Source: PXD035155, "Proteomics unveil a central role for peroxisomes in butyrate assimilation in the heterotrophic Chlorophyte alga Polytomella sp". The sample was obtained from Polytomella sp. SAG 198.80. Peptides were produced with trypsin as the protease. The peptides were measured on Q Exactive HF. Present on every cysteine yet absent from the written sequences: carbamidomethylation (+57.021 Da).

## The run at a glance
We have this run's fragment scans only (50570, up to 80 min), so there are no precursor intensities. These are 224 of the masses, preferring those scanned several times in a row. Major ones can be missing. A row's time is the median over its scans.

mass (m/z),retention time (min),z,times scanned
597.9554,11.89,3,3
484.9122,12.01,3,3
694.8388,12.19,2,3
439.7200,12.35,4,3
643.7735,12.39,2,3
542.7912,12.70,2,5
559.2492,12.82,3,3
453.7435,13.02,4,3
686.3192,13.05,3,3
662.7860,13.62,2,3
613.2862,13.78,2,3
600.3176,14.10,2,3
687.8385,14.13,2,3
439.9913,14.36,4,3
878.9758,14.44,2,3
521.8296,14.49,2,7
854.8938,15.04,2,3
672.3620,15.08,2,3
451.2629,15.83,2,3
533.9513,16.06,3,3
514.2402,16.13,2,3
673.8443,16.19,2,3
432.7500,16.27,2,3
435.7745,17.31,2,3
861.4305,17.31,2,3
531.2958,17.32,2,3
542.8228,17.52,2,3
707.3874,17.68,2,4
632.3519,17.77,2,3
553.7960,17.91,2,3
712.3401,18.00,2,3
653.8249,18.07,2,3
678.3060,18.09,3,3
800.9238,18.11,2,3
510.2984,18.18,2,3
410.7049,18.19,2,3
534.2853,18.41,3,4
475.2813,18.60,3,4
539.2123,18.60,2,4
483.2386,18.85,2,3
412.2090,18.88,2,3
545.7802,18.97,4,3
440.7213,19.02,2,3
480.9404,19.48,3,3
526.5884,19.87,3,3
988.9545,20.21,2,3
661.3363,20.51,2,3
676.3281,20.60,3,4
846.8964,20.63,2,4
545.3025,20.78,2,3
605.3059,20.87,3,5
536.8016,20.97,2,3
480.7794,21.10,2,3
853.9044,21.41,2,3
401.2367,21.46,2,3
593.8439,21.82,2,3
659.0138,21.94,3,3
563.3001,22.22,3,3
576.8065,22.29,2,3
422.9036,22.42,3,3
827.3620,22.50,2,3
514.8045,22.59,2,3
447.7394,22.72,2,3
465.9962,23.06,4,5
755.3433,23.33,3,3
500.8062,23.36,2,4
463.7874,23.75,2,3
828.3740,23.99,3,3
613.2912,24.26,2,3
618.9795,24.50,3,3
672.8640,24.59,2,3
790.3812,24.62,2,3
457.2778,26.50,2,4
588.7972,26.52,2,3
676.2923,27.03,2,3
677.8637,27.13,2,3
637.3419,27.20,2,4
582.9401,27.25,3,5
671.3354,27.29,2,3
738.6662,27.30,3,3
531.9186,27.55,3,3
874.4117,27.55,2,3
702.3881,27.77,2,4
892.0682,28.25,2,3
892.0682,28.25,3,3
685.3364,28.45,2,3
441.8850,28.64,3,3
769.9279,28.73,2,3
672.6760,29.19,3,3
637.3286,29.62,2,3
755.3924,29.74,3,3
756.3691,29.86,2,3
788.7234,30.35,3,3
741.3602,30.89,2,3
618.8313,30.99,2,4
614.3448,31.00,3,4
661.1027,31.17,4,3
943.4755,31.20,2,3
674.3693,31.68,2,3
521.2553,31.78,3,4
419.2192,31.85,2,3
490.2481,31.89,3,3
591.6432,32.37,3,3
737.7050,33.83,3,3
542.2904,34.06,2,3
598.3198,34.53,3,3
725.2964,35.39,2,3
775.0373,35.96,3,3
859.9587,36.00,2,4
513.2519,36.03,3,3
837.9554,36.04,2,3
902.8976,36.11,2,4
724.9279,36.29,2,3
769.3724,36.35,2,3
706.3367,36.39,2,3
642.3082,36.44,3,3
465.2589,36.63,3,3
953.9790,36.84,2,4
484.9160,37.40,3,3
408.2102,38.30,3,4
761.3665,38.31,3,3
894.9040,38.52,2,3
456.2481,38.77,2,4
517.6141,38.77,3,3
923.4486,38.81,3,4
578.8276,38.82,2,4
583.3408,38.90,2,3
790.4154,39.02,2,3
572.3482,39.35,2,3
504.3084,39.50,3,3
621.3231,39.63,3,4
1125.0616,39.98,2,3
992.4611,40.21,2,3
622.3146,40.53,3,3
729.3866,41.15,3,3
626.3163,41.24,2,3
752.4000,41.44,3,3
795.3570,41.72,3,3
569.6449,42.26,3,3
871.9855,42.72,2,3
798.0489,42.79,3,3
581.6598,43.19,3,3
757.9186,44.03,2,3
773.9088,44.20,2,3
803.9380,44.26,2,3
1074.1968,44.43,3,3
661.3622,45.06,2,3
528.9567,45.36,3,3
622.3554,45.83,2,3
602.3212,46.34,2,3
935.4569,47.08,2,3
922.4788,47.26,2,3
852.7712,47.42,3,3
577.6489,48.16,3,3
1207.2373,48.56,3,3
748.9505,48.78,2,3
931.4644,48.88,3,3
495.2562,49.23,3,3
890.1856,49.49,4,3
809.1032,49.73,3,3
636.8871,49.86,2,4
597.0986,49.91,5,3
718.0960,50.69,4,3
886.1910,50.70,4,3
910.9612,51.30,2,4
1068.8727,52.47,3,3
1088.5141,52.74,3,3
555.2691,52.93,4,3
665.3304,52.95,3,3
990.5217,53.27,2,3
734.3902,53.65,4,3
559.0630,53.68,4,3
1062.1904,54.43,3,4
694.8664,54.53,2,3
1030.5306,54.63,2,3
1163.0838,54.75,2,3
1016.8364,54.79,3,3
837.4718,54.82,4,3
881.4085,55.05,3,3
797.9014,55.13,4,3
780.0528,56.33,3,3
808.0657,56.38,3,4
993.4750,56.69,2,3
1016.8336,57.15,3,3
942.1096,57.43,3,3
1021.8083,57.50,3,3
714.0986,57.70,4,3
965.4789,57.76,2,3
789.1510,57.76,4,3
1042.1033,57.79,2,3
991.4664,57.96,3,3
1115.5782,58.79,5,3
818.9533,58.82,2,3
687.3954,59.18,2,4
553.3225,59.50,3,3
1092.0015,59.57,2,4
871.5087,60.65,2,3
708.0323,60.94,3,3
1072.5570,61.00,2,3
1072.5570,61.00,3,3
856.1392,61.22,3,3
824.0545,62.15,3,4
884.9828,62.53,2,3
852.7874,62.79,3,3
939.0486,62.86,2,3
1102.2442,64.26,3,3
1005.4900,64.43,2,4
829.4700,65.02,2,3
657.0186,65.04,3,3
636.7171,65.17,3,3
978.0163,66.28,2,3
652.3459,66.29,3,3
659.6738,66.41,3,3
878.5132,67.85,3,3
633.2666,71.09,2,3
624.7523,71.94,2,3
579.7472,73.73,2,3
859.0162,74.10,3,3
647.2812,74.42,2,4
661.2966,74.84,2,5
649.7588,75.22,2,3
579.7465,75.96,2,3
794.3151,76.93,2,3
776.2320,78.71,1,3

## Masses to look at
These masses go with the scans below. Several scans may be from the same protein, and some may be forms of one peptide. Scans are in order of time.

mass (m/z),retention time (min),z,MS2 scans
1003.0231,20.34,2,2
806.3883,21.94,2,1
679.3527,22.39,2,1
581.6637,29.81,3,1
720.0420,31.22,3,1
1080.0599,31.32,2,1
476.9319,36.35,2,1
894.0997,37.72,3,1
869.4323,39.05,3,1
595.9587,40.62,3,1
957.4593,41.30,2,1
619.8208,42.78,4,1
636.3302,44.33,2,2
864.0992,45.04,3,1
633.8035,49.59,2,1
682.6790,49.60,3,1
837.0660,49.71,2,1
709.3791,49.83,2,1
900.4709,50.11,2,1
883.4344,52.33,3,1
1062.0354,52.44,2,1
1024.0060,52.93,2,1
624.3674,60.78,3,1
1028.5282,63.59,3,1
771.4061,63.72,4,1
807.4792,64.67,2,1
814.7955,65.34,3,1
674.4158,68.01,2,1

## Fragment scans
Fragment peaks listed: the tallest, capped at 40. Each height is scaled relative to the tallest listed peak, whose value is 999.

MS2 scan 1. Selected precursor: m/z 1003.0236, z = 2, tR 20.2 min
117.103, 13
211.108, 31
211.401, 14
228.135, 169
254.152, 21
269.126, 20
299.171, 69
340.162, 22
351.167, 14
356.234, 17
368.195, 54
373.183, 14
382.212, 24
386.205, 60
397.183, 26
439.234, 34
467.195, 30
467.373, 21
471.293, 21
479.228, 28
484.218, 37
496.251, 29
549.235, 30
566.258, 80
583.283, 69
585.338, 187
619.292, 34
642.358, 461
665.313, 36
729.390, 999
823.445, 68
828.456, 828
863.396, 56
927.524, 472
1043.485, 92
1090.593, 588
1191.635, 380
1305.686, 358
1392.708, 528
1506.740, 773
Matched peaks: {"y5": 585.338, "y6 +G": 642.358, "y7 +S": 729.390, "y8 +V": 828.456, "y9 +V": 927.524, "y10 +Y": 1090.593, "y11 +T": 1191.635, "y12 +N": 1305.686, "y13 +S": 1392.708, "y14 +N": 1506.740, "b2 +VQ": 228.135, "b3 +A": 299.171, "b4 +S": 386.205, "b2-NH3": 211.108, "b4-H2O": 368.195, "GPN internal": 269.126, "PNQ internal": 340.162, "GPNQ internal": 397.183, "PNQV internal": 439.234}
Putative peptide: VQASLNSNTYVVSGPNQVK
ID confidence: 0.99
Could also be: none
From: Nascent polypeptide-associated complex subunit beta (PPAR00522_LOCUS12989, A0A6U0WIK2, Polytomella parva)

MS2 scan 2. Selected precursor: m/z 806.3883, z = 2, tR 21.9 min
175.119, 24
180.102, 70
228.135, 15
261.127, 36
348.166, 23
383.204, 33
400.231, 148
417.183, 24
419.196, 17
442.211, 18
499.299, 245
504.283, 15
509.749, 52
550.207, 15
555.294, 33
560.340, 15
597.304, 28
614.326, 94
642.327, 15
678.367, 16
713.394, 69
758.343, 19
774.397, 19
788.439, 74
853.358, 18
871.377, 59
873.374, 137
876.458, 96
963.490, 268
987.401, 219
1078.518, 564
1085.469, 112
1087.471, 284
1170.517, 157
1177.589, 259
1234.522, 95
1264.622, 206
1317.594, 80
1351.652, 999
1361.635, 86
Matched peaks: {"y1 +R": 175.119, "y3 +PQ": 400.231, "y4 +V": 499.299, "y5 +D": 614.326, "y6 +V": 713.394, "y7 +Y": 876.458, "y8 +S": 963.490, "y9 +D": 1078.518, "y10 +V": 1177.589, "y11 +S": 1264.622, "y12 +S": 1351.652, "b2 +LM[Oxidation]": 261.127, "y3-NH3": 383.204, "y5-NH3": 597.304, "b4-H2O": 417.183}
Putative peptide: LM[Oxidation]SSVDSYVDVPQR
ID confidence: 0.99
Could also be: none
From: Elongation factor Tu (PPAR00522_LOCUS2079, A0A7S0UPJ5, Polytomella parva)

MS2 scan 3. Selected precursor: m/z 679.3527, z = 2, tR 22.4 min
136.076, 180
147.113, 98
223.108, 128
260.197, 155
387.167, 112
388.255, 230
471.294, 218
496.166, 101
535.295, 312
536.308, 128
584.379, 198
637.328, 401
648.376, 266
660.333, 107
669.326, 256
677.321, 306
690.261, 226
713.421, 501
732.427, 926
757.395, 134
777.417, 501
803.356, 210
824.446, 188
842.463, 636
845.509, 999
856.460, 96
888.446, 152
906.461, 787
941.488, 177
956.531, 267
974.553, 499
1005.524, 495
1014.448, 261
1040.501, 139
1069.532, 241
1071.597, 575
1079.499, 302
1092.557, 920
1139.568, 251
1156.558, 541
Matched peaks: {"y1 +K": 147.113, "y2 +L": 260.197, "y7": 732.427, "y8 +L": 845.509, "y9 +E": 974.553, "y10 +P": 1071.597, "y10++": 536.308, "b5-NH3": 496.166}
Putative peptide: GDNPELGTNSILK
ID confidence: 0.99
Could also be: none
From: Elongation factor Tu (PPAR00522_LOCUS2079, A0A7S0UPJ5, Polytomella parva)

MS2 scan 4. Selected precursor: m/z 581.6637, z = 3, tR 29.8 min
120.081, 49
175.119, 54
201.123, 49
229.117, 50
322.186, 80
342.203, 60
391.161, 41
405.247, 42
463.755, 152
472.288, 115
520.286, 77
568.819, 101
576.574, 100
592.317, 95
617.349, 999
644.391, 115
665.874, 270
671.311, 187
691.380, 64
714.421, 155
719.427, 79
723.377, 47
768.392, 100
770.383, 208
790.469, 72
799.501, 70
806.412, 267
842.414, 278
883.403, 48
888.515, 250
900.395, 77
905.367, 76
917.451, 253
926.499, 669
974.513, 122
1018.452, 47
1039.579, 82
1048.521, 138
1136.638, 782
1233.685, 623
Matched peaks: {"y1 +R": 175.119, "y4 +PLS": 472.288, "y6 +NK": 714.421, "y8 +PD": 926.499, "y8++": 463.755, "y9 +L": 1039.579, "y10 +P": 1136.638, "y10++": 568.819, "y11 +P": 1233.685, "y11++": 617.349, "y12++ +P": 665.874, "b2 +LD": 229.117, "b3 +I": 342.203, "a2": 201.123, "PPPL internal": 405.247}
Putative peptide: LDIAPPPLPDNKPLSR
ID confidence: 0.99
Could also be: none
From: Ribosomal protein L10e/L16 domain-containing protein (PPAR00522_LOCUS6591, A0A7S0URT7, Polytomella parva)

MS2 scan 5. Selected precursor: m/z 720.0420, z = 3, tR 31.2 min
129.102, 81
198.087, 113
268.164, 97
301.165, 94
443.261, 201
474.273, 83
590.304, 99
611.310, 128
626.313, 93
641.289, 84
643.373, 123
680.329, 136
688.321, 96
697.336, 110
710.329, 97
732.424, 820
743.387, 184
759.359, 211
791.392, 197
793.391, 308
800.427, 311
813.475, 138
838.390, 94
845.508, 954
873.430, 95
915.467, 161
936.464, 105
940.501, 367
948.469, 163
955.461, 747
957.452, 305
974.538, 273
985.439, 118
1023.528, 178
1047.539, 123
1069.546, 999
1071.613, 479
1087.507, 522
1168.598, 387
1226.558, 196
Relative to scan 3, the neutral mass is about 800.41 Da heavier. Shared peaks include scan 3's y7, y8, y9 and y10.
Matched peaks: {"y7": 732.424, "y8 +L": 845.508, "y9 +E": 974.538, "y10 +P": 1071.613, "y14++": 743.387, "y17++ +CAL": 915.467, "b11": 1087.507, "y1-H2O": 129.102, "y11-NH3": 1168.598, "b3-H2O": 198.087, "b10-H2O": 955.461}
Putative peptide: GSALCALKGDNPELGTNSILK
ID confidence: 0.90
Could also be: none
From: Elongation factor Tu (PPAR00522_LOCUS2079, A0A7S0UPJ5, Polytomella parva)

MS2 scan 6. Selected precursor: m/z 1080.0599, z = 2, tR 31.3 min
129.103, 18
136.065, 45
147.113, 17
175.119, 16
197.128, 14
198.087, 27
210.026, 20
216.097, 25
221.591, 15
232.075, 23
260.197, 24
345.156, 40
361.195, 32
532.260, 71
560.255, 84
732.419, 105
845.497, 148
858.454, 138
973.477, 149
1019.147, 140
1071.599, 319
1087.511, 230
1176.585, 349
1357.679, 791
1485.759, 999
Matched peaks: {"y1 +K": 147.113, "y2 +L": 260.197, "y7": 732.419, "y8 +L": 845.497, "y10 +PE": 1071.599, "y13 +GDN": 1357.679, "b3 +GSA": 216.097, "b6 +LCA": 560.255, "b9 +LKG": 858.454, "b10 +D": 973.477, "b11 +N": 1087.511, "y1-H2O": 129.103, "b3-H2O": 198.087, "CA internal": 232.075, "ALC internal": 345.156}
Putative peptide: GSALCALKGDNPELGTNSILK via the M+1 peak
ID confidence: 0.99
Could also be: none
From: Elongation factor Tu (PPAR00522_LOCUS2079, A0A7S0UPJ5, Polytomella parva)

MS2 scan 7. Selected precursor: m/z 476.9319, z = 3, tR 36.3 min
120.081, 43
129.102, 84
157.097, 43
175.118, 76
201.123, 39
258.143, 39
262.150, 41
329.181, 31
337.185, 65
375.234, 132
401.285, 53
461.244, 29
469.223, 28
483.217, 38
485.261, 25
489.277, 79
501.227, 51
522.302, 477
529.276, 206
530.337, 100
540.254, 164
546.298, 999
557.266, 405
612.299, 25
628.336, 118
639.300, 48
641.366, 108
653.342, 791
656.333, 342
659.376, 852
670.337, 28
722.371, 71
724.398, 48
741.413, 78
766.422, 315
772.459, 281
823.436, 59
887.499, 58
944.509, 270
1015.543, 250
Matched peaks: {"y1 +R": 175.118, "y4 +SQV": 489.277, "y5 +G": 546.298, "y6 +L": 659.376, "y7 +I": 772.459, "y8 +D": 887.499, "y9 +G": 944.509, "y10 +A": 1015.543, "b2 +GV": 157.097, "y5-NH3": 529.276, "y6-H2O": 641.366, "y13-NH3++": 628.336, "b8-H2O": 639.300, "a2": 129.102, "SGI internal": 258.143, "SGIA internal": 329.181}
Putative peptide: GVSGIAGDILGSQVR
ID confidence: 0.99
Could also be: none
From: Major facilitator superfamily (MFS) profile domain-containing protein (PPAR00522_LOCUS13057, A0A7S0YI33, Polytomella parva)
Likely also present: EGLMFLSR, charge 2, m/z 476.75; its peaks: y2 262.150, y3 375.234, y4 522.302, y5 653.342, y6 766.422

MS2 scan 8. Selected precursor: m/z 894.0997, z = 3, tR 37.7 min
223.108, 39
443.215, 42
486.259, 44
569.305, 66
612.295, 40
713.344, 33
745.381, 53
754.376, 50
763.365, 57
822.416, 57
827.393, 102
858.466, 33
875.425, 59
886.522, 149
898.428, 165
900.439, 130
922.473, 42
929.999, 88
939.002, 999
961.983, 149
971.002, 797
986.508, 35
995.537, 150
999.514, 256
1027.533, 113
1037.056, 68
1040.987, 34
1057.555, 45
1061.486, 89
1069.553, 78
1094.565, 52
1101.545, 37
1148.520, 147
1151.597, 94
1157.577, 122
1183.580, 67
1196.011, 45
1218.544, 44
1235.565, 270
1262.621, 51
Matched peaks: {"y7": 886.522, "y14++": 822.416, "y16++ +SI": 922.473, "y17++ +P": 971.002, "y18++ +L": 1027.533, "y10-H2O++": 569.305, "y17-CH4SO++": 939.002, "y17-H2O++": 961.983, "y18-CH4SO++": 995.537, "a2": 223.108}
Putative peptide: SYNDM[Oxidation]LPSILNNM[Oxidation]GPDSLNQLRR
ID confidence: 0.60
Could also be: none
From: Nascent polypeptide-associated complex subunit beta (PPAR00522_LOCUS12989, A0A6U0WIK2, Polytomella parva), if the peptide is right

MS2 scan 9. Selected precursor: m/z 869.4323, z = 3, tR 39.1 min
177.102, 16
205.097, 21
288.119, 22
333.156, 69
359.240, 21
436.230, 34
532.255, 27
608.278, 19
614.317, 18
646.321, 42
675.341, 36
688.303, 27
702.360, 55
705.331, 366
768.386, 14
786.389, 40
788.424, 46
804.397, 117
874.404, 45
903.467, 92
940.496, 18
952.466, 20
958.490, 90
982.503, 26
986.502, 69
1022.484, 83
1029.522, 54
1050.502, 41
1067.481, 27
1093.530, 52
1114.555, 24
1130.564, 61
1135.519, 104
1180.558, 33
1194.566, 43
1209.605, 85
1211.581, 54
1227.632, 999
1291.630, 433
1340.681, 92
Matched peaks: {"y3 +NFR": 436.230, "y5 +GD": 608.278, "y6 +P": 705.331, "y7 +V": 804.397, "y8 +V": 903.467, "y9 +M[Oxidation]": 1050.502, "b3 +TAD": 288.119, "y6-NH3": 688.303, "y9-CH4SO": 986.502, "y10-CH4SO": 1114.555, "y17-H2O++": 958.490, "b8-H2O": 768.386, "b12-NH3": 1209.605}
Putative peptide: TADISGQITLPETTQM[Oxidation]VVPGDNFR
ID confidence: 0.90
Could also be: none
From: Elongation factor Tu (PPAR00522_LOCUS2079, A0A7S0UPJ5, Polytomella parva)

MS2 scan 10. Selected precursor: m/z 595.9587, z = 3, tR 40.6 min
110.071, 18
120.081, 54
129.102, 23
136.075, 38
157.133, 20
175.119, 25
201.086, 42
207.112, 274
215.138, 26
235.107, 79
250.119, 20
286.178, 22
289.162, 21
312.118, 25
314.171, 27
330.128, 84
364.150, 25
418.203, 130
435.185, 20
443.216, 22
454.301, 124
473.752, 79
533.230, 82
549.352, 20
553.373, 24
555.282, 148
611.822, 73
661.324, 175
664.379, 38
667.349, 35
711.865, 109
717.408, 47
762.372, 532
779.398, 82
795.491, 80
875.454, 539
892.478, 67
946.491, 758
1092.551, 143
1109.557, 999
Matched peaks: {"y1 +R": 175.119, "y3 +GG": 289.162, "y4 +E": 418.203, "y5 +D": 533.230, "y6 +K": 661.324, "y7 +T": 762.372, "y8 +L": 875.454, "y9 +A": 946.491, "y9++": 473.752, "y10 +Y": 1109.557, "y10++": 555.282, "y11++ +I": 611.822, "y13++ +AE": 711.865, "b2 +SF": 235.107, "b3 +E": 364.150, "b4 +A": 435.185, "a2": 207.112, "EA internal": 201.086, "LT internal": 215.138, "ALT internal": 286.178, "EAE-H2O internal": 312.118, "AEI internal": 314.171, "EAE internal": 330.128, "EAEI internal": 443.216, "immonium F": 120.081, "immonium Y": 136.075}
Putative peptide: SFEAEIYALTKDEGGR
ID confidence: 0.99
Could also be: none
From: Elongation factor Tu (PPAR00522_LOCUS2079, A0A7S0UPJ5, Polytomella parva)

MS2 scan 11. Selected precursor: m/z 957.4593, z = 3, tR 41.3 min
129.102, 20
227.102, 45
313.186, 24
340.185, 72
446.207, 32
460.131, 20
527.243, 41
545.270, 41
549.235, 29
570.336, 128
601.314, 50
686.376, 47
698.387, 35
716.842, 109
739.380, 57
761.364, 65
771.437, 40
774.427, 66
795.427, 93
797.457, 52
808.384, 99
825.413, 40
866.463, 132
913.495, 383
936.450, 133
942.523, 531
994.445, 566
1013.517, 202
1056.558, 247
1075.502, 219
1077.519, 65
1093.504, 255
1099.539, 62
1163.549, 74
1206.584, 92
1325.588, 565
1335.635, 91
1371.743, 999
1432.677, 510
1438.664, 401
Matched peaks: {"y9": 994.445, "y10 +V": 1093.504, "y11 +L": 1206.584, "y12 +E": 1335.635, "y13 +P": 1432.677, "y13++": 716.842, "b8": 795.427, "b9 +A": 866.463, "b14": 1325.588, "b15 +I": 1438.664, "y1-H2O": 129.102, "y10-H2O": 1075.502, "b12-H2O": 1077.519, "PE internal": 227.102, "IPE internal": 340.185}
Putative peptide: AGIKPQEAAGGDDDIPELVGENFEEAAK
ID confidence: 0.90
Could also be: none
From: Nascent polypeptide-associated complex subunit beta (PPAR00522_LOCUS12989, A0A6U0WIK2, Polytomella parva)

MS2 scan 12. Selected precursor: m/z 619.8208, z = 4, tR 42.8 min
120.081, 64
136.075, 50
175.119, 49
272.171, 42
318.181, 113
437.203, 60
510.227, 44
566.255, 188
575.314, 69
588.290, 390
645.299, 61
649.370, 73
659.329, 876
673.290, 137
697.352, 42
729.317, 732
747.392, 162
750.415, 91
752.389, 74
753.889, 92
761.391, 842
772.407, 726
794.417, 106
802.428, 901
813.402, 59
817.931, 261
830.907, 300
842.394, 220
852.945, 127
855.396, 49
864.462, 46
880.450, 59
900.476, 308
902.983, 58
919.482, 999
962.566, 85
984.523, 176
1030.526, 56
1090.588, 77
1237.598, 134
Matched peaks: {"y1 +R": 175.119, "y4 +EFD": 566.255, "y5 +Y": 729.317, "y6 +L": 842.394, "y10": 1237.598, "y12++ +IR": 753.889, "y13++ +P": 802.428, "y14++ +T": 852.945, "b5": 510.227, "b6 +Y": 673.290, "b8++ +VT": 437.203, "b13++": 697.352, "b14++ +Q": 761.391, "b15++ +I": 817.931, "b8-H2O": 855.396, "b14-H2O++": 752.389, "a6": 645.299, "PIRPGQ internal": 649.370, "immonium F": 120.081, "immonium Y": 136.075}
Putative peptide: GSIDHYVTPIRPGQILYEFDR
ID confidence: 0.99
Could also be: none
From: Ribosomal protein L10e/L16 domain-containing protein (PPAR00522_LOCUS6591, A0A7S0URT7, Polytomella parva)

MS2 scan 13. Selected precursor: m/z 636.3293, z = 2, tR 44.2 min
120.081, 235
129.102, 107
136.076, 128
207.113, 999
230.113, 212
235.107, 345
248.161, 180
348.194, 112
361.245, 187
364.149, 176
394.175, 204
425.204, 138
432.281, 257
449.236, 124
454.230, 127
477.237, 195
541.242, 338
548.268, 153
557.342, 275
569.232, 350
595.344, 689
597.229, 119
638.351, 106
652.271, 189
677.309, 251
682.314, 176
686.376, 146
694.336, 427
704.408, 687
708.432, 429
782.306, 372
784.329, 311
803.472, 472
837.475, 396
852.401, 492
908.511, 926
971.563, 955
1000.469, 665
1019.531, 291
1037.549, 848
Relative to scan 10, this peptide measures about 514.21 Da lighter. Recurring here: scan 10's b2 and b3. Shifted by that mass: scan 10's y7 to 248.161 (y2 here), y8 to 361.245 (y3 here), y9 to 432.281 (y4 here), y10 to 595.344 (y5 here).
Matched peaks: {"y2 +TK": 248.161, "y3 +L": 361.245, "y4 +A": 432.281, "y5 +Y": 595.344, "y6 +I": 708.432, "y7 +E": 837.475, "y8 +A": 908.511, "y9 +E": 1037.549, "b2 +SF": 235.107, "b3 +E": 364.149, "b6 +AEI": 677.309, "y1-H2O": 129.102, "y9-H2O": 1019.531, "a2": 207.113, "IYA internal": 348.194, "YALT internal": 449.236, "AEIY internal": 477.237, "immonium F": 120.081, "immonium Y": 136.076}
Putative peptide: SFEAEIYALTK
ID confidence: 0.99
Could also be: none
From: Elongation factor Tu (PPAR00522_LOCUS2079, A0A7S0UPJ5, Polytomella parva)

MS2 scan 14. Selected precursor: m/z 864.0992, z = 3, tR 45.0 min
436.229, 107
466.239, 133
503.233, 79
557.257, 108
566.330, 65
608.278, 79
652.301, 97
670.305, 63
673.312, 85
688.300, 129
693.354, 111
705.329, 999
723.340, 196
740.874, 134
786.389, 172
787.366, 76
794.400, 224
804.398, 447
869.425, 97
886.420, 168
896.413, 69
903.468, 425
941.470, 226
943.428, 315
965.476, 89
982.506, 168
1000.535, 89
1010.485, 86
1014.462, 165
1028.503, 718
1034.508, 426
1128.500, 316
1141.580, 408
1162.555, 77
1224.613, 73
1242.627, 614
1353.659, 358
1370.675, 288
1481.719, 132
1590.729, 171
Against scan 9, the neutral mass is about 16.00 Da lighter. The peaks in common include scan 9's y3, y5, y6, y7 and y8. Moved by the same mass: scan 9's y9 to 1034.508.
Matched peaks: {"y3 +NFR": 436.229, "y5 +GD": 608.278, "y6 +P": 705.329, "y7 +V": 804.398, "y8 +V": 903.468, "y9 +M": 1034.508, "y10 +Q": 1162.555, "y14": 1590.729, "b7": 673.312, "b8 +I": 786.389, "b10 +TL": 1000.535, "y6-NH3": 688.300, "y7-NH3": 787.366, "b9-H2O": 869.425, "b10-H2O": 982.506, "PETTQ internal": 557.257}
Putative peptide: TADISGQITLPETTQMVVPGDNFR
ID confidence: 0.90
Could also be: none
From: Elongation factor Tu (PPAR00522_LOCUS2079, A0A7S0UPJ5, Polytomella parva)
Likely also present: ELEMVWCCNELNAGYAADGYAR, charge 3, m/z 864.70; its peaks: y4 466.239, y6 652.301, y7 723.340, y9 943.428, y10 1014.462, y11 1128.500

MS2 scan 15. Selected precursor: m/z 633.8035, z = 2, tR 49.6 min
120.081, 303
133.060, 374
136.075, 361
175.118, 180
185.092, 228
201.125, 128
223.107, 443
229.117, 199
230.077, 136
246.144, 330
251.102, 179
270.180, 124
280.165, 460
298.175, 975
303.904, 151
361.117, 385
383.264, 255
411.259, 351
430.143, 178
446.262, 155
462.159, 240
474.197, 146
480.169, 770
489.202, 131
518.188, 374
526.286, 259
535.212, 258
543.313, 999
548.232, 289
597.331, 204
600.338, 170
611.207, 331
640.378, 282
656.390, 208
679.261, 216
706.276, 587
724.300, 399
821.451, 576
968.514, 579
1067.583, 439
Matched peaks: {"y1 +N": 133.060, "y2 +L": 246.144, "y4 +SI": 446.262, "y5 +P": 543.313, "y6 +L": 656.390, "b2 +SY": 251.102, "b4 +ND": 480.169, "b5 +M": 611.207, "b6 +L": 724.300, "y2-NH3": 229.117, "y5-NH3": 526.286, "b4-H2O": 462.159, "b6-H2O": 706.276, "a2": 223.107, "PS internal": 185.092, "SI internal": 201.125, "ND internal": 230.077, "LPS-H2O internal": 280.165, "LPS internal": 298.175, "NDM internal": 361.117, "LPSI internal": 411.259, "NDML internal": 474.197, "immonium Y": 136.075}
Putative peptide: SYNDMLPSILN
ID confidence: 0.99
Could also be: none
From: Nascent polypeptide-associated complex subunit beta (PPAR00522_LOCUS12989, A0A6U0WIK2, Polytomella parva)

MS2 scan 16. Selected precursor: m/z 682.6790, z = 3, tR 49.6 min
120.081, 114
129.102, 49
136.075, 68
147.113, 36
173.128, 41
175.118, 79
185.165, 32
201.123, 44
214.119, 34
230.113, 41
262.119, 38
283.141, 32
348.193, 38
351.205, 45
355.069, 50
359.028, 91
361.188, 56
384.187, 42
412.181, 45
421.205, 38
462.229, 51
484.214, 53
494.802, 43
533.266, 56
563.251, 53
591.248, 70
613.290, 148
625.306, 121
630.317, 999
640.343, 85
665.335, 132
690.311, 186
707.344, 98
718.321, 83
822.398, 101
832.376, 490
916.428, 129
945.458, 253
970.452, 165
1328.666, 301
Matched peaks: {"y1 +K": 147.113, "y4 +NNS": 462.229, "y5 +A": 533.266, "y6 +P": 630.317, "y8 +SD": 832.376, "y9 +L": 945.458, "y1-H2O": 129.102, "y6-NH3": 613.290, "b5-NH3": 412.181, "LS-CO internal": 173.128, "LS internal": 201.123, "VN internal": 214.119, "FN internal": 262.119, "PAN internal": 283.141, "NVF internal": 361.188, "PANNS internal": 484.214, "immonium F": 120.081}
Putative peptide: SNGGIVNVFNVLSDPANNSK
ID confidence: 0.90
Could also be: none
From: Major facilitator superfamily (MFS) profile domain-containing protein (PPAR00522_LOCUS13057, A0A7S0YI33, Polytomella parva)

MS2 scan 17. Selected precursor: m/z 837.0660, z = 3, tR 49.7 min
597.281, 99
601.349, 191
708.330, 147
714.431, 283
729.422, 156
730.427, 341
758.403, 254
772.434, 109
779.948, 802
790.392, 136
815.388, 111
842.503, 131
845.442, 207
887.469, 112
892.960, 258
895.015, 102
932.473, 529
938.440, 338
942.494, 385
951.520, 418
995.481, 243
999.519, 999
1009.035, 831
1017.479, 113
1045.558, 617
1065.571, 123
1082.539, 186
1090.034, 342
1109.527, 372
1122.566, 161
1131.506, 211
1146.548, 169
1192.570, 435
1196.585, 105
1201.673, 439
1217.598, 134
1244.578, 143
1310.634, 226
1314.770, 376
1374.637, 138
Matched peaks: {"y6": 730.427, "y7 +D": 845.442, "y8 +P": 942.494, "y9 +G": 999.519, "y10 +M[Oxidation]": 1146.548, "y12 +NN": 1374.637, "y16++": 892.960, "y12-CH4SO": 1310.634}
Putative peptide: SYNDMLPSILNNM[Oxidation]GPDSLNQLR via the M+1 peak
ID confidence: 0.85
Could also be: none
From: Nascent polypeptide-associated complex subunit beta (PPAR00522_LOCUS12989, A0A6U0WIK2, Polytomella parva)

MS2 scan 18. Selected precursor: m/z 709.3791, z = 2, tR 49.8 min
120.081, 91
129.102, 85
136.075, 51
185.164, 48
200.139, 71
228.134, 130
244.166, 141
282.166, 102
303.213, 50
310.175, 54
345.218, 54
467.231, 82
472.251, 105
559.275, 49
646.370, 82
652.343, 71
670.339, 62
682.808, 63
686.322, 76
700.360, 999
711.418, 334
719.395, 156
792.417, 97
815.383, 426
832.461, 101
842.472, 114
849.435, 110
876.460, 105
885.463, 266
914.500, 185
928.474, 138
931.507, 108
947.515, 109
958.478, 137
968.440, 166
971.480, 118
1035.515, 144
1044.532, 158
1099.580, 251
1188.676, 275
Matched peaks: nothing assigned
Putative peptide: none found

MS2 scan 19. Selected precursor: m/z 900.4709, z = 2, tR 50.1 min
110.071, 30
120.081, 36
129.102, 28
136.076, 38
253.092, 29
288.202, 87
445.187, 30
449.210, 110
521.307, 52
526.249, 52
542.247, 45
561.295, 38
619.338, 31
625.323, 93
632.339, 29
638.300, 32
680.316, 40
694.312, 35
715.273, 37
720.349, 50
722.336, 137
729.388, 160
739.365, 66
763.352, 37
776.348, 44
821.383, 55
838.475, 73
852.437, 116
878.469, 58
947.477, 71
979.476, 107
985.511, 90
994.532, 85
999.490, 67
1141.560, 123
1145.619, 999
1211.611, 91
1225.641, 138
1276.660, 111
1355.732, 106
Matched peaks: {"y4": 521.307, "y7 +EEV": 878.469, "y10 +PGI": 1145.619, "y12 +PI": 1355.732, "b4": 445.187, "b5 +P": 542.247, "y1-H2O": 129.102, "b6-NH3": 638.300, "PGIEE internal": 526.249, "PGIEEV internal": 625.323, "immonium F": 120.081}
Putative peptide: LGCNPIPGIEEVNIFK
ID confidence: 0.90
Could also be: none
From: Nascent polypeptide-associated complex subunit beta (PPAR00522_LOCUS12989, A0A6U0WIK2, Polytomella parva)

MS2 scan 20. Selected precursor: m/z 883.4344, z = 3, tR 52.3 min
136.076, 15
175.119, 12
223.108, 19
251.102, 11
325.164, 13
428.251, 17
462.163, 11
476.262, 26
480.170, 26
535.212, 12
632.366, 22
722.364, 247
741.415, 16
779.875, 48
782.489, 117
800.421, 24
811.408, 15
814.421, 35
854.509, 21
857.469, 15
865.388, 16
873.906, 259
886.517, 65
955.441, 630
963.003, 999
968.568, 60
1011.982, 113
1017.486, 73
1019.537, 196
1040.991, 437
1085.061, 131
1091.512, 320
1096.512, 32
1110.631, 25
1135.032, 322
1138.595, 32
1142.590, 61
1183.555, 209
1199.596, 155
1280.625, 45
Matched peaks: {"y1 +R": 175.119, "y7": 886.517, "y14++": 814.421, "y17++ +PSI": 963.003, "y18++ +L": 1019.537, "y19++ +M": 1085.061, "y20++ +D": 1142.590, "y21++ +N": 1199.596, "b2 +SY": 251.102, "b4 +ND": 480.170, "y10-NH3": 1138.595, "b4-H2O": 462.163, "a2": 223.108, "SILN internal": 428.251, "immonium Y": 136.076}
Putative peptide: SYNDMLPSILNNMGPDSLNQLRR
ID confidence: 0.90
Could also be: none
From: Nascent polypeptide-associated complex subunit beta (PPAR00522_LOCUS12989, A0A6U0WIK2, Polytomella parva)

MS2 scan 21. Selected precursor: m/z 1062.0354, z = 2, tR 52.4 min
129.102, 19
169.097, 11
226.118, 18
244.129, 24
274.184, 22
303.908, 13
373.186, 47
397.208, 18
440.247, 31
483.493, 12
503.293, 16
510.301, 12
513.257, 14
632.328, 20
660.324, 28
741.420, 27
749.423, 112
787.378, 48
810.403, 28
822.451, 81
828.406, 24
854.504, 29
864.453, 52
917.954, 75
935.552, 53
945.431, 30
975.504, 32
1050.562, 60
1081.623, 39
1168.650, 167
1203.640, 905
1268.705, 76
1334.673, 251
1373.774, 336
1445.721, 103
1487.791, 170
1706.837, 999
Matched peaks: {"y5": 503.293, "y7 +VF": 749.423, "y8 +D": 864.453, "y11 +PIE": 1203.640, "y12 +M": 1334.673, "y17++": 975.504, "b5": 513.257, "b6 +F": 660.324, "b14++": 810.403, "b15 +S": 1706.837, "y13-NH3": 1445.721, "DK internal": 244.129, "PFQ internal": 373.186}
Putative peptide: ATDKPFQMPIEDVFSIAGR via the M+1 peak
ID confidence: 0.99
Could also be: none
From: Elongation factor Tu (PPAR00522_LOCUS2079, A0A7S0UPJ5, Polytomella parva)

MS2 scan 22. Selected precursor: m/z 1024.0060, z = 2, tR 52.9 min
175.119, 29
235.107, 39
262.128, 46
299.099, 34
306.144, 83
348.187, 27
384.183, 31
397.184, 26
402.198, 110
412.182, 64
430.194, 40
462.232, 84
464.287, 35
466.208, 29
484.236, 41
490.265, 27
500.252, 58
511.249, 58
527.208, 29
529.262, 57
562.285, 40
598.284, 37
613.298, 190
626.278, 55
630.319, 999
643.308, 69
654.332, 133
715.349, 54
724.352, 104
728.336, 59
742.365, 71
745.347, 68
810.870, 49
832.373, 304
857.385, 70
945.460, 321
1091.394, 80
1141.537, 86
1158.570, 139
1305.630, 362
Against scan 16, the neutral mass is about 0.98 Da heavier. The peaks in common include scan 16's y4, y6, y8 and y9.
Matched peaks: {"y3 +NSK": 348.187, "y4 +N": 462.232, "y6 +PA": 630.319, "y7 +D": 745.347, "y8 +S": 832.373, "y9 +L": 945.460, "y11 +NV": 1158.570, "y12 +F": 1305.630, "b5": 430.194, "b6 +V": 529.262, "b7 +N": 643.308, "b8 +V": 742.365, "y6-NH3": 613.298, "y11-NH3": 1141.537, "b4-H2O": 299.099, "b5-H2O": 412.182, "b6-H2O": 511.249, "b7-NH3": 626.278, "b8-H2O": 724.352, "a5": 402.198, "PANN internal": 397.184}
Putative peptide: SN[Deamidated]GGIVNVFNVLSDPANNSK
ID confidence: 0.95
Could also be: none
From: Major facilitator superfamily (MFS) profile domain-containing protein (PPAR00522_LOCUS13057, A0A7S0YI33, Polytomella parva)

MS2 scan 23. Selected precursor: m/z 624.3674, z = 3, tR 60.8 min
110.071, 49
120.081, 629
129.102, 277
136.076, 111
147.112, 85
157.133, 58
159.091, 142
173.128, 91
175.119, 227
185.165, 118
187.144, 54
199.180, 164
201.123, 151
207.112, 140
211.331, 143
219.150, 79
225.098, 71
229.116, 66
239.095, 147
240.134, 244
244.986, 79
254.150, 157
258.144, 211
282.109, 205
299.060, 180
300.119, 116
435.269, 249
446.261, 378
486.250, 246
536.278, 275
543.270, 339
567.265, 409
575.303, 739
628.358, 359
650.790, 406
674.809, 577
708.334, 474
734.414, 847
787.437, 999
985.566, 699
Matched peaks: {"y4": 446.261, "y5 +E": 575.303, "y7 +LV": 787.437, "b2 +EK": 258.144, "b6": 628.358, "b9 +PLF": 985.566, "b2-H2O": 240.134, "VEKE internal": 486.250, "immonium F": 120.081}
Putative peptide: EKLSGLPLFVLVEKEGL
ID confidence: 0.85
Could also be: none
From: adenine phosphoribosyltransferase (PPAR00522_LOCUS13915, A0A7S0V746, Polytomella parva)

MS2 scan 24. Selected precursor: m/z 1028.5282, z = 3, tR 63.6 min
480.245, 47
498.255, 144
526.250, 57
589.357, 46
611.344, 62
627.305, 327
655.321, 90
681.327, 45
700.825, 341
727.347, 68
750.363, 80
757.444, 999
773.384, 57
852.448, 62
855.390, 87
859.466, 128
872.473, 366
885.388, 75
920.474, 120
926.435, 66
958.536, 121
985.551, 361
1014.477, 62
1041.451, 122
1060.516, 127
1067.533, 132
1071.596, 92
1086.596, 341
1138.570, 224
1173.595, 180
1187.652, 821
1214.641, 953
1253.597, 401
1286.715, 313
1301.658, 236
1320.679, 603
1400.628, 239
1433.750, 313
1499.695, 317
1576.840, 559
Matched peaks: {"y7": 859.466, "y8 +V": 958.536, "y13": 1576.840, "y21++": 1214.641, "b6": 655.321}
Putative peptide: LGCNPIPGIEEVNIFKDDIVINFVNPR via the M+1 peak
ID confidence: 0.40
Could also be: LGCN[Deamidated]PIPGIEEVNIFKDDIVINFVNPR (confidence 0.15)
A deamidated peptide is hard to tell from a heavier isotope of the unmodified one.
From: Nascent polypeptide-associated complex subunit beta (PPAR00522_LOCUS12989, A0A6U0WIK2, Polytomella parva), if the peptide is right

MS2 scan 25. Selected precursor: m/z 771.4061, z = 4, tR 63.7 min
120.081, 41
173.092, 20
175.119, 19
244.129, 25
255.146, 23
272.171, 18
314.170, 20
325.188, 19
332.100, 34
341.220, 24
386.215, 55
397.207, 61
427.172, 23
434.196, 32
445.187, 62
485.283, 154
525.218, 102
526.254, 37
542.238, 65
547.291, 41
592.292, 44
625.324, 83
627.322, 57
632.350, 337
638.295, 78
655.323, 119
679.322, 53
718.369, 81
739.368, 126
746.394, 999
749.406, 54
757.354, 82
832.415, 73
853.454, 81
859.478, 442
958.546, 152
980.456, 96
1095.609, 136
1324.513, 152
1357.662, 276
Matched peaks: {"y1 +R": 175.119, "y2 +P": 272.171, "y3 +N": 386.215, "y4 +V": 485.283, "y5 +F": 632.350, "y6 +N": 746.394, "y7 +I": 859.478, "y8 +V": 958.546, "b4": 445.187, "b5 +P": 542.238, "b6 +I": 655.323, "y2-NH3": 255.146, "b4-H2O": 427.172, "b6-NH3": 638.295, "KD internal": 244.129, "NPI internal": 325.188, "GCN internal": 332.100, "PGIE internal": 397.207, "PGIEE internal": 526.254, "immonium F": 120.081}
Putative peptide: LGCNPIPGIEEVNIFKDDIVINFVNPR
ID confidence: 0.90
Could also be: none
From: Nascent polypeptide-associated complex subunit beta (PPAR00522_LOCUS12989, A0A6U0WIK2, Polytomella parva)

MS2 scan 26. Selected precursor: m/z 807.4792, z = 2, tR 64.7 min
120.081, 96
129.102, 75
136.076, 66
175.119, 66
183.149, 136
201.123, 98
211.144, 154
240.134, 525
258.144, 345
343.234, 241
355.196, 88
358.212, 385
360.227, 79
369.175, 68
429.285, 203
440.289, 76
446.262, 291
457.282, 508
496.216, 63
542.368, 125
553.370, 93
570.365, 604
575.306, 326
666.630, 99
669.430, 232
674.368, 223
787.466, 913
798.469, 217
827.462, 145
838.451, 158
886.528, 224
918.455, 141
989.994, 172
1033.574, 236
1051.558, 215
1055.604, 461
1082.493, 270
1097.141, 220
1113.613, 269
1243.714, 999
Matched peaks: {"y4": 446.262, "y5 +E": 575.306, "y6 +V": 674.368, "y7 +L": 787.466, "y8 +V": 886.528, "y9 +F": 1033.574, "y11 +PL": 1243.714, "b2 +LS": 201.123, "b3 +G": 258.144, "b3-H2O": 240.134, "prec-H2O++": 798.469, "LP-CO internal": 183.149, "LP internal": 211.144, "SGLP internal": 355.196, "PLF internal": 358.212, "LFV internal": 360.227, "PLFV internal": 457.282, "PLFVL internal": 570.365, "PLFVLV internal": 669.430, "immonium F": 120.081}
Putative peptide: LSGLPLFVLVEKEGL
ID confidence: 0.99
Could also be: none
From: adenine phosphoribosyltransferase (PPAR00522_LOCUS13915, A0A7S0V746, Polytomella parva)

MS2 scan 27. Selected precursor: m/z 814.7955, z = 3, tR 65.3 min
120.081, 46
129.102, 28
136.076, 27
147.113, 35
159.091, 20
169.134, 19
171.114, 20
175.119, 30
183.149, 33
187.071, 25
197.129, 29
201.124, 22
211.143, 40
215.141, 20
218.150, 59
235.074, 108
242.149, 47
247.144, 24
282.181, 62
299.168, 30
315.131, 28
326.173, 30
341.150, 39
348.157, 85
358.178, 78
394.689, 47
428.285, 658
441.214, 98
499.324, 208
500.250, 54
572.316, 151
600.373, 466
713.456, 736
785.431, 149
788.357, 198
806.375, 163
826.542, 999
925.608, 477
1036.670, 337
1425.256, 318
Matched peaks: {"y1 +K": 147.113, "y2 +A": 218.150, "y4 +PL": 428.285, "y5 +A": 499.324, "y6 +T": 600.373, "y7 +L": 713.456, "y8 +L": 826.542, "y9 +V": 925.608, "b2 +SM[Oxidation]": 235.074, "b3 +L": 348.157, "b7": 806.375, "y1-H2O": 129.102, "y2-NH3": 201.124, "GI internal": 171.114, "LP-CO internal": 183.149, "LT-H2O internal": 197.129, "LP internal": 211.143, "LT internal": 215.141, "IQ internal": 242.149, "APL internal": 282.181, "M[Oxidation]LP internal": 358.178}
Putative peptide: SM[Oxidation]LPM[Oxidation]LTLVNSGIQVLLTAPLAK
ID confidence: 0.99
Could also be: none
From: Major facilitator superfamily (MFS) profile domain-containing protein (PPAR00522_LOCUS13057, A0A7S0YI33, Polytomella parva)

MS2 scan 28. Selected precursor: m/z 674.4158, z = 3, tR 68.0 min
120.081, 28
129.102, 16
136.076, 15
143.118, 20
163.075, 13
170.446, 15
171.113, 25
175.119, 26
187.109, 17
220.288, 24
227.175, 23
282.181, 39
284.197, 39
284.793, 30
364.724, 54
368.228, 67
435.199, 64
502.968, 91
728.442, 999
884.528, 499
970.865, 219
Matched peaks: {"y1 +R": 175.119, "y6": 728.442, "y6++": 364.724, "y8 +GV": 884.528, "b2 +GL": 171.113, "b3 +I": 284.197, "y3-NH3": 368.228, "a2": 143.118, "LI internal": 227.175, "APL internal": 282.181, "immonium F": 120.081}
Putative peptide: GLIFGAPLAIALGVPFVPLR
ID confidence: 0.90
Could also be: none
From: adenine phosphoribosyltransferase (PPAR00522_LOCUS13915, A0A7S0V746, Polytomella parva)

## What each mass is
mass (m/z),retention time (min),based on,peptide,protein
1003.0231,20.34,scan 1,VQASLNSNTYVVSGPNQVK,Nascent polypeptide-associated complex subunit beta (A0A6U0WIK2)
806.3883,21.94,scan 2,LM[Oxidation]SSVDSYVDVPQR,Elongation factor Tu (A0A7S0UPJ5)
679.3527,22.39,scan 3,GDNPELGTNSILK,Elongation factor Tu (A0A7S0UPJ5)
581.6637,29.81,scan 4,LDIAPPPLPDNKPLSR,Ribosomal protein L10e/L16 domain-containing protein (A0A7S0URT7)
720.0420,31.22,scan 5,GSALCALKGDNPELGTNSILK,Elongation factor Tu (A0A7S0UPJ5)
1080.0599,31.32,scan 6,GSALCALKGDNPELGTNSILK via the M+1 peak,Elongation factor Tu (A0A7S0UPJ5)
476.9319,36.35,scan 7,GVSGIAGDILGSQVR,Major facilitator superfamily (MFS) profile domain-containing protein (A0A7S0YI33)
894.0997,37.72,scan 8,SYNDM[Oxidation]LPSILNNM[Oxidation]GPDSLNQLRR (uncertain),"Nascent polypeptide-associated complex subunit beta (A0A6U0WIK2), if the peptide is right"
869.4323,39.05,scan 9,TADISGQITLPETTQM[Oxidation]VVPGDNFR,Elongation factor Tu (A0A7S0UPJ5)
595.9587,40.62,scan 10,SFEAEIYALTKDEGGR,Elongation factor Tu (A0A7S0UPJ5)
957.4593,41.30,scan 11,AGIKPQEAAGGDDDIPELVGENFEEAAK,Nascent polypeptide-associated complex subunit beta (A0A6U0WIK2)
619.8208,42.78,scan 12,GSIDHYVTPIRPGQILYEFDR,Ribosomal protein L10e/L16 domain-containing protein (A0A7S0URT7)
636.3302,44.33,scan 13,SFEAEIYALTK,Elongation factor Tu (A0A7S0UPJ5)
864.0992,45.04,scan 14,TADISGQITLPETTQMVVPGDNFR,Elongation factor Tu (A0A7S0UPJ5)
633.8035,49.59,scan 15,SYNDMLPSILN,Nascent polypeptide-associated complex subunit beta (A0A6U0WIK2)
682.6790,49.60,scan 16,SNGGIVNVFNVLSDPANNSK,Major facilitator superfamily (MFS) profile domain-containing protein (A0A7S0YI33)
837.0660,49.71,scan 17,SYNDMLPSILNNM[Oxidation]GPDSLNQLR via the M+1 peak,Nascent polypeptide-associated complex subunit beta (A0A6U0WIK2)
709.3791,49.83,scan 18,no label,-
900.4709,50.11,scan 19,LGCNPIPGIEEVNIFK,Nascent polypeptide-associated complex subunit beta (A0A6U0WIK2)
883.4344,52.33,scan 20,SYNDMLPSILNNMGPDSLNQLRR,Nascent polypeptide-associated complex subunit beta (A0A6U0WIK2)
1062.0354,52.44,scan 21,ATDKPFQMPIEDVFSIAGR via the M+1 peak,Elongation factor Tu (A0A7S0UPJ5)
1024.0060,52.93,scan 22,SN[Deamidated]GGIVNVFNVLSDPANNSK,Major facilitator superfamily (MFS) profile domain-containing protein (A0A7S0YI33)
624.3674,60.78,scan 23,EKLSGLPLFVLVEKEGL,adenine phosphoribosyltransferase (A0A7S0V746)
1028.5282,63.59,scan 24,LGCNPIPGIEEVNIFKDDIVINFVNPR via the M+1 peak (only a guess),"Nascent polypeptide-associated complex subunit beta (A0A6U0WIK2), if the peptide is right"
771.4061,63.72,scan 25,LGCNPIPGIEEVNIFKDDIVINFVNPR,Nascent polypeptide-associated complex subunit beta (A0A6U0WIK2)
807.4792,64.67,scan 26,LSGLPLFVLVEKEGL,adenine phosphoribosyltransferase (A0A7S0V746)
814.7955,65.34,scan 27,SM[Oxidation]LPM[Oxidation]LTLVNSGIQVLLTAPLAK,Major facilitator superfamily (MFS) profile domain-containing protein (A0A7S0YI33)
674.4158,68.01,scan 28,GLIFGAPLAIALGVPFVPLR,adenine phosphoribosyltransferase (A0A7S0V746)

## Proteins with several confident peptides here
- Scans 1, 11, 15, 17, 19, 20 and 25: 7 peptides of Nascent polypeptide-associated complex subunit beta (PPAR00522_LOCUS12989, A0A6U0WIK2, Polytomella parva). These scans cover residues 46-114 and 122-149 of its 150 residues. Scans 8 and 24 may belong here too.
- Scans 2, 3, 5, 6, 9, 10, 13, 14 and 21: 7 peptides of Elongation factor Tu (PPAR00522_LOCUS2079, A0A7S0UPJ5, Polytomella parva). These scans cover residues 204-257, 337-352 and 368-391 of its 426 residues.
- Scans 4 and 12: 2 peptides of Ribosomal protein L10e/L16 domain-containing protein (PPAR00522_LOCUS6591, A0A7S0URT7, Polytomella parva). These scans cover residues 119-134 and 215-235 of its 262 residues.
- Scans 7, 16, 22 and 27: 3 peptides of Major facilitator superfamily (MFS) profile domain-containing protein (PPAR00522_LOCUS13057, A0A7S0YI33, Polytomella parva). These scans cover residues 80-99, 152-166 and 376-398 of its 555 residues.
- Scans 23, 26 and 28: 3 peptides of adenine phosphoribosyltransferase (PPAR00522_LOCUS13915, A0A7S0V746, Polytomella parva). These scans cover residues 67-86 and 165-181 of its 181 residues.